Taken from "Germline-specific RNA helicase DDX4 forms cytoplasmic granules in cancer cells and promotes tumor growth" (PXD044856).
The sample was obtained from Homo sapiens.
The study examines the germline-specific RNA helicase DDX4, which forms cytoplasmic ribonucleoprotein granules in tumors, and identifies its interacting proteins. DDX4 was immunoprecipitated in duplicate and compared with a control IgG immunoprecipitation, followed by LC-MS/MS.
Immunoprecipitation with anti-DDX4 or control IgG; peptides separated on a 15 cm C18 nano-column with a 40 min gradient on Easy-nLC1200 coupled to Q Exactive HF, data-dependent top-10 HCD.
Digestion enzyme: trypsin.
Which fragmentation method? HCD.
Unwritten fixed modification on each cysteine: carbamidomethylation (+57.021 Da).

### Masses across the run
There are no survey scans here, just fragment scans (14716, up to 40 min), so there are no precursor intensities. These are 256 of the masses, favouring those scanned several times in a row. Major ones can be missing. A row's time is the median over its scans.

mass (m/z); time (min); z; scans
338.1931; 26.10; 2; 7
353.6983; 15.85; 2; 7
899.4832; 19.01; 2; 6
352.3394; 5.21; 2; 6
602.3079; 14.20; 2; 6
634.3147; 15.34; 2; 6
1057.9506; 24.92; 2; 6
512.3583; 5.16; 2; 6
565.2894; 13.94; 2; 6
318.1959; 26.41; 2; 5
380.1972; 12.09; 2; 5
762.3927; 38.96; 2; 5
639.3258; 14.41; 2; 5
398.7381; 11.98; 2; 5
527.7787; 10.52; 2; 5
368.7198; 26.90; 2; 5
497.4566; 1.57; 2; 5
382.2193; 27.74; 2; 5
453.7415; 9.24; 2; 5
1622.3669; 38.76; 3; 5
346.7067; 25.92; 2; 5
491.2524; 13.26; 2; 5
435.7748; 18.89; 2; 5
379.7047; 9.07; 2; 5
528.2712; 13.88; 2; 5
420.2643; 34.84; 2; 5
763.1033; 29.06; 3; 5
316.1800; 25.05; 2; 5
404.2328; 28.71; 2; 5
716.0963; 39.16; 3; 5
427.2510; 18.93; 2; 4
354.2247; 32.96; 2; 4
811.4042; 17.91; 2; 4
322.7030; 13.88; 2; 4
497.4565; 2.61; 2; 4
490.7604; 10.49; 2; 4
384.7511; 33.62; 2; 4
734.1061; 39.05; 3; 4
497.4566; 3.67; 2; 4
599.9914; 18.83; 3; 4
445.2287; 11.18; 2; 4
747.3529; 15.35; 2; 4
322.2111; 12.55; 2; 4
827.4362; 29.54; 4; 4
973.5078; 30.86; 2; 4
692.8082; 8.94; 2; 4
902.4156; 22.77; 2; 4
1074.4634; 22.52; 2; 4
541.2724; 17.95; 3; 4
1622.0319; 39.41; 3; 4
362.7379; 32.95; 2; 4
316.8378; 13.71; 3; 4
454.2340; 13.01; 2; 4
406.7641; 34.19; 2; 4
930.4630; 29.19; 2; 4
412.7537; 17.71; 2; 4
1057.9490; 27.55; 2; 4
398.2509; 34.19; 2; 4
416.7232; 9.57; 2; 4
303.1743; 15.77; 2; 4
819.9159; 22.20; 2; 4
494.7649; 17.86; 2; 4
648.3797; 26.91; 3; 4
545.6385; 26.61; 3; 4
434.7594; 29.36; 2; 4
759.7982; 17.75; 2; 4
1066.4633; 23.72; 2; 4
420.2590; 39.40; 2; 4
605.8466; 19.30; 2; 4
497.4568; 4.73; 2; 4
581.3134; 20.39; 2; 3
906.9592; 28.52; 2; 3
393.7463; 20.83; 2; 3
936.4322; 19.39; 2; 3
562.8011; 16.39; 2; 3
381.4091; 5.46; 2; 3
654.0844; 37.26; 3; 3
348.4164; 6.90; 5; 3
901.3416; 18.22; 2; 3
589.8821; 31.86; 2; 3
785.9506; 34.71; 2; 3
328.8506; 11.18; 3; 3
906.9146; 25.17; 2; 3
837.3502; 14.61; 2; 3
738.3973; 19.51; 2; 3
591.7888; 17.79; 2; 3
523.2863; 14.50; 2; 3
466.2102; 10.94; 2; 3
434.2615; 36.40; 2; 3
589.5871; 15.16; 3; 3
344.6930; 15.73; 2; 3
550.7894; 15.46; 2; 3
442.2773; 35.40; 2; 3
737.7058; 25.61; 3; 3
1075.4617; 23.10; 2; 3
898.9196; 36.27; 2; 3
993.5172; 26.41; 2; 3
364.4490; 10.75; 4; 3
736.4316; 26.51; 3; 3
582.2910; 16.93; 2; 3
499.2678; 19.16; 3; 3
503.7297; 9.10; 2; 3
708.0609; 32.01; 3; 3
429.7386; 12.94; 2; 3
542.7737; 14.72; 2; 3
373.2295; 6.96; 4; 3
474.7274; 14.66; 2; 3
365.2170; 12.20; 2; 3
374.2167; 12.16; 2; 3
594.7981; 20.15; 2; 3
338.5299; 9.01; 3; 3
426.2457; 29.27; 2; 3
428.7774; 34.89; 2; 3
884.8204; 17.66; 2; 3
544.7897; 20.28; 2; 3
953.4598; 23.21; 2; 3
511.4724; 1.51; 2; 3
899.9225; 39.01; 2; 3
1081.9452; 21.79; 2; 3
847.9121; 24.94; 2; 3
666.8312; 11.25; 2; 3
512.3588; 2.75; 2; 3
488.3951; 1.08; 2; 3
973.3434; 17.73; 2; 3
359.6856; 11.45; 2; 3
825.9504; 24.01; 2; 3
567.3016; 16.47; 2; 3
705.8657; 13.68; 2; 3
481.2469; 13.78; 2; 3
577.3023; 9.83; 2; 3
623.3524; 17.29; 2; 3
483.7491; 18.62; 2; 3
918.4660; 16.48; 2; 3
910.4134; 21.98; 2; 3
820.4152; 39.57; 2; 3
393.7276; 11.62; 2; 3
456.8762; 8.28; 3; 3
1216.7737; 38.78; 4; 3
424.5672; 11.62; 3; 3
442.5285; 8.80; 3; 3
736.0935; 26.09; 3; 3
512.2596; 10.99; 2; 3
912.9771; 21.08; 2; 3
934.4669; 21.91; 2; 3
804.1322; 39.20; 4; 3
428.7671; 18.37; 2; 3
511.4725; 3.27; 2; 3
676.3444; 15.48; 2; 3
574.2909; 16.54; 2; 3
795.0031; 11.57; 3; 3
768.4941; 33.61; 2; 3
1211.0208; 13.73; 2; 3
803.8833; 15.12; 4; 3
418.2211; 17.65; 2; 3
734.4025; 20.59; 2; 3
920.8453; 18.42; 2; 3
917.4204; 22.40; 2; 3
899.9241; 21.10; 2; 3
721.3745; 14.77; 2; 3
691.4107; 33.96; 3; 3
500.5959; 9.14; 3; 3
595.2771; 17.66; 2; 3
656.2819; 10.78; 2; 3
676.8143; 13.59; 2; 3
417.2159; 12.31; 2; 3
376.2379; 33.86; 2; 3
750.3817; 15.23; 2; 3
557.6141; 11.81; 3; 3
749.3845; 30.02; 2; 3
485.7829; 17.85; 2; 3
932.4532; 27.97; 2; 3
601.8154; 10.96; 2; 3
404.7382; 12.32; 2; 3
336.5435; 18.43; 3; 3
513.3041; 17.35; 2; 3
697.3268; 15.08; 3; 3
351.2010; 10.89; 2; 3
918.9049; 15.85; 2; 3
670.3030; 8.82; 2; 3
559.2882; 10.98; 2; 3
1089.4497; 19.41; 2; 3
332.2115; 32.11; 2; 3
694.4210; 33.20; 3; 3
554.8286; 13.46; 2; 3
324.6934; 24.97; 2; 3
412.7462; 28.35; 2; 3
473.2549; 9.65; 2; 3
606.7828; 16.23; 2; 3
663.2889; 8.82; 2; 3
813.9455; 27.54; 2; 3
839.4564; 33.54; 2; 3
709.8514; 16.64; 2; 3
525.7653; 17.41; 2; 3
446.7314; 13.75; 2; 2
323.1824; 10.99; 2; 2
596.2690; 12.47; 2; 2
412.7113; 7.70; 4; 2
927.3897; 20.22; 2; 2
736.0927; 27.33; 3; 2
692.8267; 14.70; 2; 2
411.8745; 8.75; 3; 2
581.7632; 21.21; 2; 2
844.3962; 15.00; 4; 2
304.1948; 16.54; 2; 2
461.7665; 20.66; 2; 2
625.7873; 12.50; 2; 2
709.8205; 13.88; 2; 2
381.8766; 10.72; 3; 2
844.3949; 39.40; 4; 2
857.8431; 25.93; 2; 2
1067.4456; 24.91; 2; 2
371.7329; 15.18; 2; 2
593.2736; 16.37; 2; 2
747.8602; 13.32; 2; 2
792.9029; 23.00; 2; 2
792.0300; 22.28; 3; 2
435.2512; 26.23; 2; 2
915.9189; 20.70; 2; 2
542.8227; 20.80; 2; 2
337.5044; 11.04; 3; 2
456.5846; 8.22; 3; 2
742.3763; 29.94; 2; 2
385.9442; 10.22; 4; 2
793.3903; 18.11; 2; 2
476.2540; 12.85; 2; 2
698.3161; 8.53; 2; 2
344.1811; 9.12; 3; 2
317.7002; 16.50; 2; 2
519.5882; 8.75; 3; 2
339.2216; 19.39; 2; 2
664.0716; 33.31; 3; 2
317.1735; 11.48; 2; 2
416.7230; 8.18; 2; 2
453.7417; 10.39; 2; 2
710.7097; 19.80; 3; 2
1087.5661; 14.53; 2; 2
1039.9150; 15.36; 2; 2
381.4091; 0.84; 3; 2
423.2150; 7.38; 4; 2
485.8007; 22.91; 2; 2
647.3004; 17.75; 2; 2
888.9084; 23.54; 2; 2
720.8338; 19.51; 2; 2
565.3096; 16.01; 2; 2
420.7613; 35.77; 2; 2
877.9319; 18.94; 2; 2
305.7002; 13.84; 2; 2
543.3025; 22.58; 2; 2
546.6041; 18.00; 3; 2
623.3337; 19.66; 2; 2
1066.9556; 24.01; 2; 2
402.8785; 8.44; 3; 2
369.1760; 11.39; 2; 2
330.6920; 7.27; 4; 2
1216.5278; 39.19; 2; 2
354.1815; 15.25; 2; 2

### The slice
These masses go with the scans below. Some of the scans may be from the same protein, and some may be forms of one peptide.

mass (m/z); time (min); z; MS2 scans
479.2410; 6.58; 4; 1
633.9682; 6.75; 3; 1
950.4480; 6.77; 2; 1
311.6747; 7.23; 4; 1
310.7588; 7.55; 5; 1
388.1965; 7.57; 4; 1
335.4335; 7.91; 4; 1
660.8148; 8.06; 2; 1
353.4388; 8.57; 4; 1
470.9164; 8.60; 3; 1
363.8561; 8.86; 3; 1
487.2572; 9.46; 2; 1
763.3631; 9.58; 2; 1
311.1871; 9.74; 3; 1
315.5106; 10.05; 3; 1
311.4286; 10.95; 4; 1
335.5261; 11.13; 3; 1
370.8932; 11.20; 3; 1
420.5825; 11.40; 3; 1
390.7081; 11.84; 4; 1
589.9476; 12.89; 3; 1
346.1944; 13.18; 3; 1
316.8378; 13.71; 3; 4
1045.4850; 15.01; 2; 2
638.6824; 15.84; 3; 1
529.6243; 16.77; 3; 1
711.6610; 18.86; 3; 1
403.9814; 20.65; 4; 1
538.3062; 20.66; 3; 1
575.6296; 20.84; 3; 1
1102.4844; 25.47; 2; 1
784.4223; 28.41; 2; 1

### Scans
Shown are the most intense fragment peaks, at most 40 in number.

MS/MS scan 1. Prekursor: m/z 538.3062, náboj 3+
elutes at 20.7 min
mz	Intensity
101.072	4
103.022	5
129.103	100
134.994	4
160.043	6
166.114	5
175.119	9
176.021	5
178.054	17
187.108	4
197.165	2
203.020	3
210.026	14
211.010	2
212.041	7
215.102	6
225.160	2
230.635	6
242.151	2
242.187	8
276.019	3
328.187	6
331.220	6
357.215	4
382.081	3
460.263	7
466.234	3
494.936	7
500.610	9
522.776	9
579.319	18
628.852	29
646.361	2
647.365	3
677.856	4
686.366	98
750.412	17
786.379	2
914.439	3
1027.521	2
Peaks accounted for: no ion series assigned
Match: no peptide assigned

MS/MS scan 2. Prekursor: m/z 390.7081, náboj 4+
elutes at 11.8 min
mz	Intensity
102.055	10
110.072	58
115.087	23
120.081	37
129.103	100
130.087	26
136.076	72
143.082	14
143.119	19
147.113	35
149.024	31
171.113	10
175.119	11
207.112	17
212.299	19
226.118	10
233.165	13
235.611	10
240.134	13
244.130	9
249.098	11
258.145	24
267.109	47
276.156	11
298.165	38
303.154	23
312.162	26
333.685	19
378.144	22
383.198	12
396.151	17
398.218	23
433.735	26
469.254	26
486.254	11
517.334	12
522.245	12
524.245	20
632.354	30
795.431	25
Peaks accounted for: 102.06 = immonium E; 110.07 = immonium H; 115.09 = internal AA-CO; 129.10 = y1-H2O; 130.09 = y1-NH3; 136.08 = immonium Y; 143.08 = internal AA; 143.12 = internal VA-CO; 147.11 = y1; 171.11 = internal VA; 244.13 = internal DK; 249.10 = b2-H2O; 258.15 = y2-H2O; 267.11 = b2; 276.16 = y2; 303.15 = b5-H2O^2+; 312.16 = b5^2+; 378.14 = b3-H2O; 383.20 = b7^2+; 396.15 = b3; 398.22 = y6^2+; 433.74 = y7^2+; 469.25 = y8^2+; 486.25 = internal EEKV; 517.33 = y4; 522.25 = b9^2+; 524.25 = b4; 632.35 = y5; 795.43 = y6
Match: HEEKVAAYDKLEK (near certain, 99%)

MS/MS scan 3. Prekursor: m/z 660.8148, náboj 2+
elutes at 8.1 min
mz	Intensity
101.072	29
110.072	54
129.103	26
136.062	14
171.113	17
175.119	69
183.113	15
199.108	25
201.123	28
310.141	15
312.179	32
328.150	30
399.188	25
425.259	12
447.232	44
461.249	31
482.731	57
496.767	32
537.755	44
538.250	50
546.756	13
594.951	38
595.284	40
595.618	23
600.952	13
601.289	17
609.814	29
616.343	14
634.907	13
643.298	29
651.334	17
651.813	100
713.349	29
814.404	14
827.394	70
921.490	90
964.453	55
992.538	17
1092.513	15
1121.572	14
Peaks accounted for: 101.07 = immonium Q; 110.07 = immonium H; 175.12 = y1; 201.12 = a2; 312.18 = y2; 425.26 = y3; 482.73 = y7^2+; 538.25 = y8-NH3^2+; 546.76 = y8^2+; 651.81 = precursor-H2O^2+; 713.35 = y5; 827.39 = y6; 964.45 = y7; 1092.51 = y8
Match: EVQHNCQLHR (near certain, 99%)

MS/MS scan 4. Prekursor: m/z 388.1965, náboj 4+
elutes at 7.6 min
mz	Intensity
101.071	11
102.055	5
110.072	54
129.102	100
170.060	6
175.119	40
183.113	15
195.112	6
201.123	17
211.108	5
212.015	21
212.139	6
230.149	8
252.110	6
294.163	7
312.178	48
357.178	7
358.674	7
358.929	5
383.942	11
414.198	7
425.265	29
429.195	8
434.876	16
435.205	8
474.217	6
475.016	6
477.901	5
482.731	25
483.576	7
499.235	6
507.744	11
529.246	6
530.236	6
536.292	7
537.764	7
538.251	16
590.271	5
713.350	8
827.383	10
Relative to scan 3, the neutral mass is about 229.14 Da heavier. The peaks in common include scan 3's y1, y2, y3, y5, y6 and y7^2+.
Peaks accounted for: 101.07 = immonium Q; 102.06 = immonium E; 110.07 = immonium H; 175.12 = y1; 212.14 = b2-H2O; 230.15 = b2; 252.11 = internal HN; 312.18 = y2; 357.18 = y5^2+; 383.94 = precursor-NH3^4+; 414.20 = y6^2+; 425.27 = y3; 474.22 = y7-NH3^2+; 482.73 = y7^2+; 483.58 = y11^3+; 499.24 = b8^2+; 536.29 = y4-NH3; 538.25 = y8-NH3^2+; 713.35 = y5; 827.38 = y6
Match: TKEVQHNCQLHR (near certain, 99%)

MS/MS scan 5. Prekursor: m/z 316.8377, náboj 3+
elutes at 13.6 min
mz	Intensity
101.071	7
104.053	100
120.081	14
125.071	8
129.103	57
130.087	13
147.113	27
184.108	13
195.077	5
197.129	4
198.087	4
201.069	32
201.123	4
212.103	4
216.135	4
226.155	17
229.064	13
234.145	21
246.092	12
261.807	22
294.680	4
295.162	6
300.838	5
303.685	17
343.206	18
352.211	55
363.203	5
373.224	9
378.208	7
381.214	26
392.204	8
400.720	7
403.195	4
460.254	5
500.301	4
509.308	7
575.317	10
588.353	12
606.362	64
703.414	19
Peaks accounted for: 104.05 = immonium M; 120.08 = immonium F; 129.10 = y1-H2O; 130.09 = y1-NH3; 147.11 = y1; 184.11 = internal NP-CO; 212.10 = internal NP; 216.14 = y2-H2O; 226.16 = internal PK; 229.06 = b2-NH3; 234.15 = y2; 246.09 = b2; 294.68 = y5-H2O^2+; 303.69 = y5^2+; 343.21 = y6-H2O^2+; 352.21 = y6^2+; 363.20 = y3-H2O; 373.22 = internal PKF; 381.21 = y3; 400.72 = y7-NH3^2+; 460.25 = internal PKFS; 509.31 = y4; 588.35 = y5-H2O; 606.36 = y5; 703.41 = y6
Match: MNPPKFSK (near certain, 99%)

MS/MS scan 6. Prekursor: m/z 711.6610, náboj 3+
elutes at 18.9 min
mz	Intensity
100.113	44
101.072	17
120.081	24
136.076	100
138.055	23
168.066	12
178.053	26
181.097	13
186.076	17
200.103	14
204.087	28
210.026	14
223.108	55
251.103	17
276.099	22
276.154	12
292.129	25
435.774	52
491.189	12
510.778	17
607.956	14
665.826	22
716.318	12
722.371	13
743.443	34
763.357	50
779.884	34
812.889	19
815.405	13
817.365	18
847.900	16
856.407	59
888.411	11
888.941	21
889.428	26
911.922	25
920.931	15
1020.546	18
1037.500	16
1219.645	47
Peaks accounted for: 101.07 = immonium Q; 136.08 = immonium Y; 276.10 = b2-H2O; 276.15 = y2; 491.19 = b4-H2O; 763.36 = y13^2+; 812.89 = y14^2+; 847.90 = y15-NH3^2+; 856.41 = y15^2+; 911.92 = y16-NH3^2+; 1037.50 = y9
Match: (+43.01)-SYQSVTCQVTHEGHTVEK (long shot, 25%)

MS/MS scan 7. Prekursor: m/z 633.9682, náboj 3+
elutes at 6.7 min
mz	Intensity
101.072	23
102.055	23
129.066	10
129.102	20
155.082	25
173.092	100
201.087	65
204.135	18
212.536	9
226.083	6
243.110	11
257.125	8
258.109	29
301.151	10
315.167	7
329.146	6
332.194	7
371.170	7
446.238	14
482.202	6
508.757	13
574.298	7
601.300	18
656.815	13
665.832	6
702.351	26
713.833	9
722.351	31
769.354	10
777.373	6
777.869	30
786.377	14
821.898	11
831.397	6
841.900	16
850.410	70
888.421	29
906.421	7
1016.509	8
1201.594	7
Peaks accounted for: 101.07 = immonium Q; 102.06 = immonium E; 129.07 = internal GA; 129.10 = y1-H2O; 173.09 = a2; 201.09 = b2; 204.14 = y2; 243.11 = internal QN; 257.13 = internal GAQ; 258.11 = b3; 301.15 = a4; 315.17 = y3-NH3; 329.15 = b4; 332.19 = y3; 371.17 = internal QNQ; 446.24 = y4; 508.76 = y10^2+; 574.30 = y5; 601.30 = y12^2+; 656.82 = y13-NH3^2+; 702.35 = y7; 713.83 = y14-NH3^2+; 722.35 = y14^2+; 777.37 = y15-H2O^2+; 777.87 = y15-NH3^2+; 786.38 = y15^2+; 821.90 = y16^2+; 831.40 = y8; 841.90 = y17-NH3^2+; 850.41 = y17^2+; 888.42 = y9; 906.42 = y18-NH3^2+; 1016.51 = y10; 1201.59 = y12
Match: AEGAQNQGQKGEGAQNQGK (near certain, 99%)

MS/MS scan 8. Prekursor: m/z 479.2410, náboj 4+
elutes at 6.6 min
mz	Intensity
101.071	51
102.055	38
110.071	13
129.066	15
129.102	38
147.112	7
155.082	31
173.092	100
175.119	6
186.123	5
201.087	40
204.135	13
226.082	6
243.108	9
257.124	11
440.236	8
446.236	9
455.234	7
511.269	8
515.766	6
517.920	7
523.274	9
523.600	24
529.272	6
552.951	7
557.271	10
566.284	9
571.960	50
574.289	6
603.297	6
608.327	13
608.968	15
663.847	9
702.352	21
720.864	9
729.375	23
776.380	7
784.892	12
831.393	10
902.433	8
Peaks accounted for: 101.07 = immonium Q; 102.06 = immonium E; 129.07 = internal GA; 129.10 = y1-H2O; 147.11 = y1; 173.09 = a2; 186.12 = y2-H2O; 201.09 = b2; 204.14 = y2; 243.11 = internal QN; 257.12 = internal GAQ; 446.24 = y4; 515.77 = y10^2+; 529.27 = y15^3+; 552.95 = y16^3+; 557.27 = y5-NH3; 571.96 = y17^3+; 574.29 = y5; 608.33 = y12^2+; 663.85 = y13-NH3^2+; 702.35 = y7; 720.86 = y14-NH3^2+; 729.38 = y14^2+; 784.89 = y15-NH3^2+; 831.39 = y8; 902.43 = y9
Match: AEGAQNQGKKAEGAQNQGK (near certain, 99%)

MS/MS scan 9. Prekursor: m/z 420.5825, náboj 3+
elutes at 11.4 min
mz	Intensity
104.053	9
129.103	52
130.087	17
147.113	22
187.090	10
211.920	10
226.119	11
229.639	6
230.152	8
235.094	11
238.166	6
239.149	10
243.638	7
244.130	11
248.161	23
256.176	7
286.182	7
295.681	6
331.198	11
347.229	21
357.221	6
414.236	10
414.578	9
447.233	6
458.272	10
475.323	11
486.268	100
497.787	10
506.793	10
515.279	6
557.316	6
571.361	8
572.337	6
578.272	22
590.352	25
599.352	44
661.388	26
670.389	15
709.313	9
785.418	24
Peaks accounted for: 129.10 = y1-H2O; 130.09 = y1-NH3; 147.11 = y1; 230.15 = y2-H2O; 238.17 = y4^2+; 239.15 = b2-NH3; 243.64 = b4^2+; 244.13 = internal DK; 248.16 = y2; 256.18 = b2; 295.68 = y5^2+; 331.20 = y6^2+; 347.23 = y3; 357.22 = b3; 414.24 = internal ADKV; 414.58 = precursor-H2O^3+; 458.27 = a4; 475.32 = y4; 486.27 = b4; 497.79 = b9-H2O^2+; 506.79 = b9^2+; 557.32 = b10^2+; 571.36 = a5; 572.34 = y5-H2O; 590.35 = y5; 599.35 = b5; 661.39 = y6; 670.39 = b6; 785.42 = b7
Match: VRTELADKVTK (near certain, 99%)

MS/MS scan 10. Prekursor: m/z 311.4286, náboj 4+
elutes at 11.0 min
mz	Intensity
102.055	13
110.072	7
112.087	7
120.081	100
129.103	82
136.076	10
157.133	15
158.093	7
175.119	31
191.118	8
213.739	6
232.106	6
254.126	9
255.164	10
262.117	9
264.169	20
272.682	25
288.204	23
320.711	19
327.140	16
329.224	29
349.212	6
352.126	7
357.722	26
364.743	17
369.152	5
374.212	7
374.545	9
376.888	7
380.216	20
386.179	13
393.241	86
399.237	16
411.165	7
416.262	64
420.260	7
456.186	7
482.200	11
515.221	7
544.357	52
Peaks accounted for: 102.06 = immonium E; 112.09 = immonium R-NH3; 158.09 = y1-NH3; 175.12 = y1; 254.13 = b2-NH3; 264.17 = y4-NH3^2+; 272.68 = y4^2+; 288.20 = y2; 320.71 = y5-NH3^2+; 329.22 = y5^2+; 364.74 = y6^2+; 369.15 = b3-NH3; 376.89 = y9^3+; 386.18 = b3; 399.24 = y3-NH3; 416.26 = y3; 420.26 = y7-H2O^2+; 515.22 = b4; 544.36 = y4
Match: NRDEAIKQLR (near certain, 99%)

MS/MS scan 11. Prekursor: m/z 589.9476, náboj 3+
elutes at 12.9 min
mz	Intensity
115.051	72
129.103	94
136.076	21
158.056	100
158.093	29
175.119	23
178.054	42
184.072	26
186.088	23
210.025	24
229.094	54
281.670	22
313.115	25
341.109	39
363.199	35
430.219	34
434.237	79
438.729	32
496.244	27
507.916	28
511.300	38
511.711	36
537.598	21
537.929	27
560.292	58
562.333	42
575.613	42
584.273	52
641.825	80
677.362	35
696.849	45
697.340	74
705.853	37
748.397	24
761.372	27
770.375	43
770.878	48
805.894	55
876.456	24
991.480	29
Peaks accounted for: 136.08 = immonium Y; 158.06 = b1; 158.09 = y1-NH3; 175.12 = y1; 229.09 = b2; 281.67 = y5^2+; 341.11 = b3-NH3; 363.20 = y3; 430.22 = y8-NH3^2+; 434.24 = y4; 438.73 = y8^2+; 496.24 = y9^2+; 537.60 = y14^3+; 537.93 = y14^3+ isotope; 560.29 = y10^2+; 562.33 = y5; 584.27 = precursor-NH3^3+; 641.83 = y11^2+; 677.36 = y6; 696.85 = y12-H2O^2+; 697.34 = y12-NH3^2+; 705.85 = y12^2+; 748.40 = y7; 761.37 = y13-H2O^2+; 770.38 = y13^2+; 770.88 = y13^2+ isotope; 805.89 = y14^2+; 876.46 = y8; 991.48 = y9
Match: (+43.01)-NAEQYKDQADKASTR (very likely, 85%)

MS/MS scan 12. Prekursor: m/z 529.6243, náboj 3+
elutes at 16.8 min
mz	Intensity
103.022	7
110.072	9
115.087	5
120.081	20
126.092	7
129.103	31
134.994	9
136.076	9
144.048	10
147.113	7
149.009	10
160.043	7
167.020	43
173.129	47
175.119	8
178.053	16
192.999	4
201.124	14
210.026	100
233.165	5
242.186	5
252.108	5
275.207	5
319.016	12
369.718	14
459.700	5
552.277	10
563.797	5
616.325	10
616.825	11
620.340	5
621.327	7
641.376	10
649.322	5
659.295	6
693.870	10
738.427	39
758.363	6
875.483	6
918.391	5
Peaks accounted for: 110.07 = immonium H; 120.08 = immonium F; 173.13 = a2; 175.12 = y1; 201.12 = b2; 369.72 = y7^2+; 563.80 = y10^2+; 620.34 = y11^2+; 641.38 = y6; 693.87 = y12^2+; 738.43 = y7; 875.48 = y8
Match: SLFINHHPPGQIAR (near certain, 99%)

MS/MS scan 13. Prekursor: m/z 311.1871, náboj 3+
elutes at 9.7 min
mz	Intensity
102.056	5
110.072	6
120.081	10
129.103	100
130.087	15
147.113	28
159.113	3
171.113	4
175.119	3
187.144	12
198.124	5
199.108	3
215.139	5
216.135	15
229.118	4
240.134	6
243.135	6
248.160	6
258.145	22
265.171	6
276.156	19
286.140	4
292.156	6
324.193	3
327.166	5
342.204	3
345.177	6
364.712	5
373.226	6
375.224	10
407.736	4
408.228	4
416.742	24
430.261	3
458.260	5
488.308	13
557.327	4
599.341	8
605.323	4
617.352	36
Peaks accounted for: 102.06 = immonium E; 129.10 = y1-H2O; 130.09 = y1-NH3; 147.11 = y1; 159.11 = a2; 198.12 = internal SK-H2O; 215.14 = internal EL-CO; 216.14 = internal SK; 229.12 = internal VE; 243.14 = internal EL; 258.15 = y2-H2O; 276.16 = y2; 324.19 = internal ELV-H2O; 327.17 = internal SKE-H2O; 342.20 = internal ELV; 345.18 = internal SKE; 364.71 = y6-NH3^2+; 373.23 = y6^2+; 375.22 = y3; 407.74 = y7-H2O^2+; 408.23 = y7-NH3^2+; 416.74 = y7^2+; 458.26 = internal SKEL; 488.31 = y4; 557.33 = b5; 599.34 = y5-H2O; 617.35 = y5
Match: VSKELVEK (near certain, 99%)

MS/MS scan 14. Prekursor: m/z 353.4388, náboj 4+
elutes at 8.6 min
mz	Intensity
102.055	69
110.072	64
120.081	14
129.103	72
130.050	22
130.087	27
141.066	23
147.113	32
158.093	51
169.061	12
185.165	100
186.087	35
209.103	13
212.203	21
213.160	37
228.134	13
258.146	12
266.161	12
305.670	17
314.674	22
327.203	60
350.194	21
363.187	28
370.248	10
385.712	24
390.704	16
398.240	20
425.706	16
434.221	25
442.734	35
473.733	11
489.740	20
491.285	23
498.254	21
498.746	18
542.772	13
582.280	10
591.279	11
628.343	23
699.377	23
Peaks accounted for: 102.06 = immonium E; 110.07 = immonium H; 129.10 = y1-H2O; 130.09 = y1-NH3; 147.11 = y1; 158.09 = internal NA-CO; 185.17 = a2; 186.09 = internal NA; 209.10 = internal AH; 213.16 = b2; 228.13 = internal IN; 258.15 = y2-H2O; 266.16 = internal HK; 305.67 = y5-H2O^2+; 314.67 = y5^2+; 327.20 = b3; 350.19 = y6^2+; 363.19 = y3; 370.25 = a4; 385.71 = y7^2+; 398.24 = b4; 434.22 = y8-NH3^2+; 442.73 = y8^2+; 491.29 = y4; 498.25 = y9-H2O^2+; 498.75 = y9-NH3^2+; 542.77 = y10^2+; 591.28 = y11-NH3^2+; 628.34 = y5; 699.38 = y6
Match: VINAENAAHKSEK (near certain, 99%)

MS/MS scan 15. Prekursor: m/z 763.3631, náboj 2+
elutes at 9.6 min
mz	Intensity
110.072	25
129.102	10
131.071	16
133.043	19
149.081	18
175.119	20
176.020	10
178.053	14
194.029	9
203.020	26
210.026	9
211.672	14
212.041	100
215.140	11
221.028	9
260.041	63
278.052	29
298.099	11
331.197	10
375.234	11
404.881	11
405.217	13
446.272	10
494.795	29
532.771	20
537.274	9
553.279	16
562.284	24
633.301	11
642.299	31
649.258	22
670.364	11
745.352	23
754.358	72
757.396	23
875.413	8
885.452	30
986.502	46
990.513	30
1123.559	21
Peaks accounted for: 110.07 = immonium H; 133.04 = immonium C(cam); 175.12 = y1; 215.14 = a2; 298.10 = internal CH; 375.23 = y3; 446.27 = y4; 553.28 = y10-H2O^2+; 562.28 = y10^2+; 642.30 = y11^2+; 670.36 = y6; 754.36 = precursor-H2O^2+; 757.40 = y7; 885.45 = y8; 986.50 = y9; 1123.56 = y10
Match: ELCHTQSSHASLR (near certain, 99%)

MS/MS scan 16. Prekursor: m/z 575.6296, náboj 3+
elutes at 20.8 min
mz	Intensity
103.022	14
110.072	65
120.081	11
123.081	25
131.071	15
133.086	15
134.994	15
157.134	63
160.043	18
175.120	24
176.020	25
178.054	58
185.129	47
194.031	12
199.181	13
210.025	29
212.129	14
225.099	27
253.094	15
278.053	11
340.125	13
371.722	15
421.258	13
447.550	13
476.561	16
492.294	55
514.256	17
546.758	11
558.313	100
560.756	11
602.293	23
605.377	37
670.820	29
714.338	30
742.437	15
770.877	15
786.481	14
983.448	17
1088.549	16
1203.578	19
Peaks accounted for: 110.07 = immonium H; 120.08 = immonium F; 157.13 = a2; 175.12 = y1; 185.13 = b2; 225.10 = internal SH; 253.09 = internal HD; 340.13 = internal SHD; 371.72 = y6^2+; 421.26 = y3; 476.56 = y13^3+; 492.29 = y4; 514.26 = y14^3+; 560.76 = b11^2+; 602.29 = y11^2+; 605.38 = y5; 670.82 = y12^2+; 714.34 = y13^2+; 742.44 = y6; 770.88 = y14^2+; 983.45 = b10; 1088.55 = y10; 1203.58 = y11
Match: ALLSHDSGSDHLAFVR (near certain, 99%)

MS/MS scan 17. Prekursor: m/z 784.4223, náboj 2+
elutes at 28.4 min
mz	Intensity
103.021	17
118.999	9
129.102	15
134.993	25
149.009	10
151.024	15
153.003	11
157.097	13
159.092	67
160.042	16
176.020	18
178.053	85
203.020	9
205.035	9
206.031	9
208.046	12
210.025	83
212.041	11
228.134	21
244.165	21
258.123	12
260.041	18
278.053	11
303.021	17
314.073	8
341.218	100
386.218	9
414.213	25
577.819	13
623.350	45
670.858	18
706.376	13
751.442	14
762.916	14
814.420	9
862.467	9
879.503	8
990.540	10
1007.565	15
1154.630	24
Peaks accounted for: 129.10 = a1; 157.10 = b1; 159.09 = immonium W; 228.13 = b2; 244.17 = y2; 258.12 = internal AW; 341.22 = y3; 386.22 = a3; 414.21 = b3; 577.82 = y10^2+; 623.35 = y6; 670.86 = y11^2+; 706.38 = y12^2+; 751.44 = y7; 879.50 = y8; 990.54 = y9-NH3; 1007.57 = y9; 1154.63 = y10
Match: (+43.01)-LAWFQQKPGQPPK (very likely, 85%)

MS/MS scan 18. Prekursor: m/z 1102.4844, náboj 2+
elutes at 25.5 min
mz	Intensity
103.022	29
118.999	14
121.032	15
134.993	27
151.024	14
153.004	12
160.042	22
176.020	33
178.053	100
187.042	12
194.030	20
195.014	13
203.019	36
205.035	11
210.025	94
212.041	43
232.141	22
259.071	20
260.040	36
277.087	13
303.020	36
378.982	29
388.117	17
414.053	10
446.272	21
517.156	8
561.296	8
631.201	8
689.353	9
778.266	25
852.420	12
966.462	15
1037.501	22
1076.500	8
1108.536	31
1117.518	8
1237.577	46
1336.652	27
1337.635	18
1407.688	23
Peaks accounted for: no ion series assigned
Match: unidentified

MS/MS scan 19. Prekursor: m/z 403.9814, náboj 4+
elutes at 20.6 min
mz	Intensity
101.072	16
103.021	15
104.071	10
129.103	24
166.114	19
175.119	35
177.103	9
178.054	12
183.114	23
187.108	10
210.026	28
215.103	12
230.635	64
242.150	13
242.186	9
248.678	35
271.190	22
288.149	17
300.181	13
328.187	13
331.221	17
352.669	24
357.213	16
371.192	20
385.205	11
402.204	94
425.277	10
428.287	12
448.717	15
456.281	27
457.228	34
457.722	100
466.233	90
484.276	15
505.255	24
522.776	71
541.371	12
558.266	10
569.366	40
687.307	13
Peaks accounted for: no ion series assigned
Match: not identified

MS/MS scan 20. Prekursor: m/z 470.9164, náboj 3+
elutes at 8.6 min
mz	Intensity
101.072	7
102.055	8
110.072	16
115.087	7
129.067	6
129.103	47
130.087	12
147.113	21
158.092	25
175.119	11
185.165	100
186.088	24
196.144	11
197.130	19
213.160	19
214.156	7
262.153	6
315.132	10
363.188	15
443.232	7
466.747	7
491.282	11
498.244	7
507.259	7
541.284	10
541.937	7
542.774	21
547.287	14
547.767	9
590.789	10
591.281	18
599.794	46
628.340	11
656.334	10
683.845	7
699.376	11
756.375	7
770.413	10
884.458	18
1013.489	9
Same neutral mass as scan 14, in a different charge state and at about the same time. The peaks in common include scan 14's b2, y1, y3, y4, y5, y6 and y10^2+.
Peaks accounted for: 102.06 = immonium E; 110.07 = immonium H; 129.10 = y1-H2O; 130.09 = y1-NH3; 147.11 = y1; 158.09 = internal NA-CO; 185.17 = a2; 186.09 = internal NA; 213.16 = b2; 315.13 = internal NAE; 363.19 = y3; 491.28 = y4; 498.24 = y9-H2O^2+; 507.26 = y9^2+; 542.77 = y10^2+; 590.79 = y11-H2O^2+; 591.28 = y11-NH3^2+; 599.79 = y11^2+; 628.34 = y5; 656.33 = y12^2+; 699.38 = y6; 770.41 = y7; 884.46 = y8; 1013.49 = y9
Match: VINAENAAHKSEK (near certain, 99%)

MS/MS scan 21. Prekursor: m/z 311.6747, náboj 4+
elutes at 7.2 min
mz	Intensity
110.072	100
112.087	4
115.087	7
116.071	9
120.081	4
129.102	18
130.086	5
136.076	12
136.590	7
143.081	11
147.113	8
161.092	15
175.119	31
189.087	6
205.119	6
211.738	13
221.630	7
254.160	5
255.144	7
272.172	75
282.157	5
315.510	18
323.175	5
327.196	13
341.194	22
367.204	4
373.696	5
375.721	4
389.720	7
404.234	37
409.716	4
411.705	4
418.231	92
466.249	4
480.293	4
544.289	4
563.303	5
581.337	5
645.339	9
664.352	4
Peaks accounted for: 110.07 = immonium H; 112.09 = immonium R-NH3; 115.09 = internal AA-CO; 136.59 = y2^2+; 143.08 = internal AA; 175.12 = y1; 205.12 = y3^2+; 221.63 = b3^2+; 254.16 = y2-H2O; 255.14 = y2-NH3; 272.17 = y2; 282.16 = y5^2+; 341.19 = b6^2+; 389.72 = b7^2+; 409.72 = b8-NH3^2+; 418.23 = b8^2+; 466.25 = y4; 544.29 = y10^2+; 563.30 = y5; 664.35 = b6-NH3
Match: RERPAAPGHPR (near certain, 99%)

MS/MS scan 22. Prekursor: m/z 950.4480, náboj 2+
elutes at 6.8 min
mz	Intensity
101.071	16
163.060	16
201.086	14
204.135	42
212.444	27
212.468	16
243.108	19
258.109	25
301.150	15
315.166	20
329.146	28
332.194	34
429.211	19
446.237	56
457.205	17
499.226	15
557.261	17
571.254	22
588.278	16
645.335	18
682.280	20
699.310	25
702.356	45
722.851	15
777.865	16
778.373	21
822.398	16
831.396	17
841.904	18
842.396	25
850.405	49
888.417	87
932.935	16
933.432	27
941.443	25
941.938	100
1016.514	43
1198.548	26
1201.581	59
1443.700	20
The same neutral mass as scan 7, in a different charge state and at about the same time. Shared peaks include that scan's y2, y3, y4, y7, y8, y9, y10 and y17^2+.
Peaks accounted for: 101.07 = immonium Q; 201.09 = b2; 204.14 = y2; 243.11 = internal QN; 258.11 = b3; 301.15 = a4; 315.17 = y3-NH3; 329.15 = b4; 332.19 = y3; 429.21 = y4-NH3; 446.24 = y4; 457.21 = b5; 571.25 = b6; 645.34 = y6; 682.28 = b7-NH3; 699.31 = b7; 702.36 = y7; 777.87 = y15-NH3^2+; 778.37 = y15-NH3^2+ isotope; 831.40 = y8; 841.90 = y17-NH3^2+; 850.41 = y17^2+; 888.42 = y9; 941.44 = precursor-H2O^2+; 941.94 = precursor-NH3^2+; 1016.51 = y10; 1198.55 = b12; 1443.70 = y14
Match: AEGAQNQGQKGEGAQNQGK (near certain, 99%)

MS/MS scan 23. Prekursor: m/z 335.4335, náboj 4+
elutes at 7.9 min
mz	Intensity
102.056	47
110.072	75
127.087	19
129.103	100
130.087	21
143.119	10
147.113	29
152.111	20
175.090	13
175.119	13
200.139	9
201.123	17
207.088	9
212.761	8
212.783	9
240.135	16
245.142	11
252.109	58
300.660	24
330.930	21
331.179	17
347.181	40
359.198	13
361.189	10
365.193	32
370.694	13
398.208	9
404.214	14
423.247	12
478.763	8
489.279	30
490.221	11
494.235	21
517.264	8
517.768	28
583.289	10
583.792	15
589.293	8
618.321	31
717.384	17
Peaks accounted for: 102.06 = immonium E; 110.07 = immonium H; 129.10 = y1-H2O; 130.09 = y1-NH3; 147.11 = y1; 152.11 = y2^2+; 245.14 = y4^2+; 252.11 = b2; 300.66 = y5-H2O^2+; 330.93 = precursor-H2O^4+; 331.18 = precursor-NH3^4+; 347.18 = b3-H2O; 359.20 = y6^2+; 365.19 = b3; 398.21 = b10^3+; 423.25 = y7^2+; 478.76 = y8-H2O^2+; 489.28 = y4; 494.24 = b4; 618.32 = y5; 717.38 = y6
Match: HNLEKVEGERK (near certain, 99%)

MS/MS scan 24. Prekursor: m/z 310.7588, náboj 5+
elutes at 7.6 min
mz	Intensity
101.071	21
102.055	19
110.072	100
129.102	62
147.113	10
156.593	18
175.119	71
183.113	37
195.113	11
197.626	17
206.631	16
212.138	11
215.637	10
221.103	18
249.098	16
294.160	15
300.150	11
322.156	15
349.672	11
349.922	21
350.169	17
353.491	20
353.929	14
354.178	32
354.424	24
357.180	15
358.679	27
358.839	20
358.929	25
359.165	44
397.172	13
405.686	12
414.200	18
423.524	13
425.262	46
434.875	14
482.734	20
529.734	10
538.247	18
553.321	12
Same neutral mass as scan 4, in a different charge state and at about the same time. Recurring here: that scan's y1, y3, y5^2+, y6^2+ and y7^2+.
Peaks accounted for: 101.07 = immonium Q; 102.06 = immonium E; 110.07 = immonium H; 156.59 = y2^2+; 175.12 = y1; 212.14 = b2-H2O; 322.16 = y7^3+; 357.18 = y5^2+; 405.69 = y6-NH3^2+; 414.20 = y6^2+; 425.26 = y3; 482.73 = y7^2+; 538.25 = y8-NH3^2+; 553.32 = y4
Match: TKEVQHNCQLHR (near certain, 99%)

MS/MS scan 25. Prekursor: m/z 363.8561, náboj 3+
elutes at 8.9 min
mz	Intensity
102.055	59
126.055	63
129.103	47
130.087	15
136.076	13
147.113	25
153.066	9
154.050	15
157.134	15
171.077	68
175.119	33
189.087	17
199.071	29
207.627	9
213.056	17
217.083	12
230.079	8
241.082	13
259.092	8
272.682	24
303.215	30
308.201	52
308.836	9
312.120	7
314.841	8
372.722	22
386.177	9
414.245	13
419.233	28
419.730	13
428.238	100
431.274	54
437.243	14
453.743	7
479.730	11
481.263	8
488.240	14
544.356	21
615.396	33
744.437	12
Peaks accounted for: 102.06 = a1; 175.12 = y1; 189.09 = a2; 199.07 = b2-H2O; 207.63 = y3-NH3^2+; 217.08 = b2; 241.08 = internal EE-H2O; 259.09 = internal EE; 272.68 = y4^2+; 303.22 = y2; 308.20 = y5^2+; 372.72 = y6^2+; 414.25 = y3-NH3; 428.24 = y7-H2O^2+; 431.27 = y3; 437.24 = y7^2+; 544.36 = y4; 615.40 = y5; 744.44 = y6
Match: ESEEALQKR (near certain, 99%)

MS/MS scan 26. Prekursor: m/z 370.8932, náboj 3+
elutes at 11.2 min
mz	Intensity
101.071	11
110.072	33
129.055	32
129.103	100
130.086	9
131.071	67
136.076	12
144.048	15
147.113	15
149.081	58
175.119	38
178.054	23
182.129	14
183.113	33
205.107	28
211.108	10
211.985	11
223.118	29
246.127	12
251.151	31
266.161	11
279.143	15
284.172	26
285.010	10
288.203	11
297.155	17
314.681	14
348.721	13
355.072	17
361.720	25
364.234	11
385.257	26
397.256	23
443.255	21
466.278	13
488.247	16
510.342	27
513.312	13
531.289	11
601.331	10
Peaks accounted for: 110.07 = immonium H; 129.10 = y1-H2O; 130.09 = y1-NH3; 147.11 = y1; 266.16 = y2-H2O; 284.17 = y2; 397.26 = y3; 488.25 = b5; 510.34 = y4; 601.33 = b6
Match: TKSGNILLHK (near certain, 99%)

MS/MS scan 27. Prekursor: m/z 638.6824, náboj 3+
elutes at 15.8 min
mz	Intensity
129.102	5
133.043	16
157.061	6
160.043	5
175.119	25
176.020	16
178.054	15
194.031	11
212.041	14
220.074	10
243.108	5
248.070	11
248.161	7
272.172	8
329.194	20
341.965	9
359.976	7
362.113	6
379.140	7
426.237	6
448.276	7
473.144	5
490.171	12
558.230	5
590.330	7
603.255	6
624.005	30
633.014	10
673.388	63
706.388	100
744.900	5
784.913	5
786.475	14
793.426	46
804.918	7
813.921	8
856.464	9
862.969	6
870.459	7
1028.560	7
Peaks accounted for: 175.12 = y1; 329.19 = b3; 590.33 = y5; 744.90 = y12^2+; 784.91 = y13-NH3^2+; 793.43 = y13^2+; 804.92 = b14-H2O^2+; 813.92 = b14^2+; 862.97 = y14-NH3^2+; 870.46 = b15^2+
Match: TARPPLREQQFNSTIR (very likely, 90%)
Probably mixed in: CSNQLPQSITK, 2+, precursor 638.32. Ions: 248.07 = b2; 248.16 = y2; 362.11 = b3; 448.28 = y4; 490.17 = b4; 603.26 = b5; 673.39 = y6; 786.48 = y7

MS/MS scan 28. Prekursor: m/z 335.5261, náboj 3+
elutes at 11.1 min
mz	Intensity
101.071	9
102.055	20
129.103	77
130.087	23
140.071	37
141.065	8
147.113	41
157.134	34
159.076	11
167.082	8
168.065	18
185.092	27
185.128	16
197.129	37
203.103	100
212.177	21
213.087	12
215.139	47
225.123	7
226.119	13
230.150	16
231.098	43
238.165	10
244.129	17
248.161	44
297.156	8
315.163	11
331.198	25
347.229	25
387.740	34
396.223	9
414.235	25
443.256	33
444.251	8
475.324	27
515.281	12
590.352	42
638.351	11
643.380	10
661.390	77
Relative to scan 9, this peptide measures about 255.17 Da lighter. The peaks in common include that scan's y1, y2, y3, y4, y4^2+, y5, y6 and y6^2+. Shifted by that mass: that scan's b4 to 231.10 (b2 here).
Peaks accounted for: 102.06 = immonium E; 129.10 = y1-H2O; 130.09 = y1-NH3; 147.11 = y1; 157.13 = internal LA-CO; 185.13 = internal LA; 203.10 = a2; 213.09 = b2-H2O; 230.15 = y2-H2O; 231.10 = b2; 238.17 = y4^2+; 244.13 = internal DK; 248.16 = y2; 331.20 = y6^2+; 347.23 = y3; 387.74 = y7^2+; 414.24 = internal ADKV; 443.26 = y8-H2O^2+; 475.32 = y4; 590.35 = y5; 643.38 = y6-H2O; 661.39 = y6
Match: TELADKVTK (near certain, 99%)

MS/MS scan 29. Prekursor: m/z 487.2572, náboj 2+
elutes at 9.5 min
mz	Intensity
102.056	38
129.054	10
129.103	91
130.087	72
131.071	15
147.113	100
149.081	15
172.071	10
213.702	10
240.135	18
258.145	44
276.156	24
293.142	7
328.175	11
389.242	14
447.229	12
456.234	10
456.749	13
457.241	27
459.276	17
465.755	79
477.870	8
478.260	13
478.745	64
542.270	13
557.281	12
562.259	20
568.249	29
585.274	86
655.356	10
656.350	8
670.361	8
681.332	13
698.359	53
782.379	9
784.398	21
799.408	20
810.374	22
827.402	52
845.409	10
Peaks accounted for: 102.06 = immonium E; 129.10 = y1-H2O; 130.09 = y1-NH3; 147.11 = y1; 172.07 = b1; 258.15 = y2-H2O; 276.16 = y2; 293.14 = b4^2+; 328.18 = b2; 389.24 = y3; 456.23 = b3; 478.75 = precursor-NH3^2+; 557.28 = a4; 568.25 = b4-NH3; 585.27 = b4; 670.36 = a5; 681.33 = b5-NH3; 698.36 = b5; 799.41 = a6; 810.37 = b6-NH3; 827.40 = b6
Match: (+43.01)-QRQELEK (very likely, 85%)

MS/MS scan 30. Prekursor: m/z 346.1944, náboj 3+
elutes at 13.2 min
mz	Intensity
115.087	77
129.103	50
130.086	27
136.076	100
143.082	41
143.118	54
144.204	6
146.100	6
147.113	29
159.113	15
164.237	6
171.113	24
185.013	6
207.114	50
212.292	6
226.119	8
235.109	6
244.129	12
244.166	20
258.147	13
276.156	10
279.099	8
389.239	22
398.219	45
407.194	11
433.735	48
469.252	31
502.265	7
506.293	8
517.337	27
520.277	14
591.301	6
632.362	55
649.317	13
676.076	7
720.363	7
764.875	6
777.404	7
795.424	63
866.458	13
Relative to scan 2, this peptide measures about 523.24 Da lighter. The peaks in common include that scan's y1, y2, y4, y5, y6, y6^2+, y7^2+ and y8^2+.
Peaks accounted for: 115.09 = internal AA-CO; 129.10 = y1-H2O; 130.09 = y1-NH3; 136.08 = immonium Y; 143.08 = internal AA; 143.12 = a2; 147.11 = y1; 171.11 = b2; 207.11 = internal AY-CO; 235.11 = internal AY; 244.13 = internal DK; 258.15 = y2-H2O; 276.16 = y2; 279.10 = internal YD; 389.24 = y3; 398.22 = y6^2+; 407.19 = internal YDK; 433.74 = y7^2+; 469.25 = y8^2+; 517.34 = y4; 520.28 = internal YDKL; 632.36 = y5; 795.42 = y6; 866.46 = y7
Match: VAAYDKLEK (near certain, 99%)

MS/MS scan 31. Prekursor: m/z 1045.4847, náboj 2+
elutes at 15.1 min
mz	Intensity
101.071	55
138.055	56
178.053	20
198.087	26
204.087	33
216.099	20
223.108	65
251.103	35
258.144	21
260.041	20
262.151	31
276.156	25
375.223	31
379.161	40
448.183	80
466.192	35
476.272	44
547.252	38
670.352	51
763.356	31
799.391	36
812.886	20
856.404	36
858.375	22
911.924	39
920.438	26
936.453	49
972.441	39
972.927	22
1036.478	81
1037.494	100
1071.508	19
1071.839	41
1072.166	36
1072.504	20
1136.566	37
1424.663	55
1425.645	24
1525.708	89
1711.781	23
Peaks accounted for: 101.07 = immonium Q; 198.09 = internal QS-H2O; 216.10 = internal QS; 223.11 = a2; 251.10 = b2; 258.14 = y2-H2O; 276.16 = y2; 375.22 = y3; 379.16 = b3; 448.18 = b4-H2O; 466.19 = b4; 476.27 = y4; 547.25 = b5-H2O; 670.35 = y6; 763.36 = y13^2+; 799.39 = y7; 812.89 = y14^2+; 856.40 = y15^2+; 858.38 = b15^2+; 911.92 = y16-NH3^2+; 920.44 = y16^2+; 936.45 = y8; 972.44 = b17^2+; 1036.48 = precursor-H2O^2+; 1037.49 = y9; 1136.57 = y10; 1424.66 = y12; 1525.71 = y13
Match: SYQSVTCQVTHEGHTVEK (near certain, 99%)

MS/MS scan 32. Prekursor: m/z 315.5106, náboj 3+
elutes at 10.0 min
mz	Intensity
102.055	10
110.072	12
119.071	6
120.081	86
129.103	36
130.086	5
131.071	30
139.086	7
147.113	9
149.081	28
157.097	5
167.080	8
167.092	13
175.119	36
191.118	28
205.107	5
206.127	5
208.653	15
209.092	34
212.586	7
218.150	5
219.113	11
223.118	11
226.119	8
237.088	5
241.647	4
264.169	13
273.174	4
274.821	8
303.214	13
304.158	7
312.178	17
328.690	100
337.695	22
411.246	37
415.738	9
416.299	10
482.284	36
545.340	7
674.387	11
Peaks accounted for: 102.06 = immonium E; 175.12 = y1; 208.65 = y3^2+; 264.17 = y4-H2O^2+; 273.17 = y4^2+; 303.21 = y2; 328.69 = y5-H2O^2+; 337.70 = y5^2+; 415.74 = y7^2+; 416.30 = y3; 545.34 = y4; 674.39 = y5
Match: NGVEEIKR (near certain, 99%)

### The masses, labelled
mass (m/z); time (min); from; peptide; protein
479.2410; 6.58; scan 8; AEGAQNQGKKAEGAQNQGK; RRBP1
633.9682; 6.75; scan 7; AEGAQNQGQKGEGAQNQGK; RRBP1
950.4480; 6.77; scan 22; AEGAQNQGQKGEGAQNQGK; RRBP1
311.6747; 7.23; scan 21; RERPAAPGHPR; UBTD1
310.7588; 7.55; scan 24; TKEVQHNCQLHR; GULP1
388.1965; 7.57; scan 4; TKEVQHNCQLHR; GULP1
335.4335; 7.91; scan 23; HNLEKVEGERK; ROCK1
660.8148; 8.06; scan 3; EVQHNCQLHR; GULP1
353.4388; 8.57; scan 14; VINAENAAHKSEK; SIPA1L1 (or a close relative)
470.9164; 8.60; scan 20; VINAENAAHKSEK; SIPA1L1 (or a close relative)
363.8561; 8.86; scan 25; ESEEALQKR; RRBP1
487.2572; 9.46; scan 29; (+43.01)-QRQELEK; MYH9
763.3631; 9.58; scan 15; ELCHTQSSHASLR; RRBP1
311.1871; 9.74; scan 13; VSKELVEK; RRBP1
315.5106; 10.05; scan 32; NGVEEIKR; ROCK1
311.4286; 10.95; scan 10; NRDEAIKQLR; MYH9
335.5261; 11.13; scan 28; TELADKVTK; MYH9
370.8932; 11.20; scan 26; TKSGNILLHK; DHX30
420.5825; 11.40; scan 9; VRTELADKVTK; MYH9
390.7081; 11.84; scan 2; HEEKVAAYDKLEK; MYH9
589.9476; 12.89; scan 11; (+43.01)-NAEQYKDQADKASTR; MYH9
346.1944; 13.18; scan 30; VAAYDKLEK; MYH9
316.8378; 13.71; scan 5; MNPPKFSK; MYH9 (or a close relative)
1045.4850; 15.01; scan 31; SYQSVTCQVTHEGHTVEK; -
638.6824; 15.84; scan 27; TARPPLREQQFNSTIR; -
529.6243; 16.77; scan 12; SLFINHHPPGQIAR; CCNY
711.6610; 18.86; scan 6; (+43.01)-SYQSVTCQVTHEGHTVEK (only a guess); -
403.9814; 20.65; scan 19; not assigned; -
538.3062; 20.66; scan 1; not assigned; -
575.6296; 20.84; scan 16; ALLSHDSGSDHLAFVR; DHX30
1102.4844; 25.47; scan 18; not assigned; -
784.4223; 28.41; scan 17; (+43.01)-LAWFQQKPGQPPK; -

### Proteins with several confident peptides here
- Scans 2, 5, 9, 10, 11, 28, 29 and 30: 8 peptides of Myosin-9 (MYH9, P35579). These scans cover residues 75-82, 1042-1048, 1267-1277, 1401-1413, 1632-1641 and 1857-1871 of its 1960 residues. 1 of the peptides could also come from a close relative.
- Scans 3, 4 and 24: 2 peptides of PTB domain-containing engulfment adapter protein 1 (GULP1, Q9UBP9). These scans cover residues 86-97 of its 304 residues.
- Scans 7, 8, 13, 15, 22 and 25: 5 peptides of Ribosome-binding protein 1 (RRBP1, Q9P2E9). These scans cover residues 332-350, 502-520, 834-841, 875-883 and 890-902 of its 1410 residues.
- Scans 16 and 26: 2 peptides of ATP-dependent RNA helicase DHX30 (DHX30, Q7L2E3). These scans cover residues 926-941 and 1050-1059 of its 1194 residues.
- Scans 23 and 32: 2 peptides of Rho-associated protein kinase 1 (ROCK1, Q13464). These scans cover residues 327-334 and 643-653 of its 1354 residues.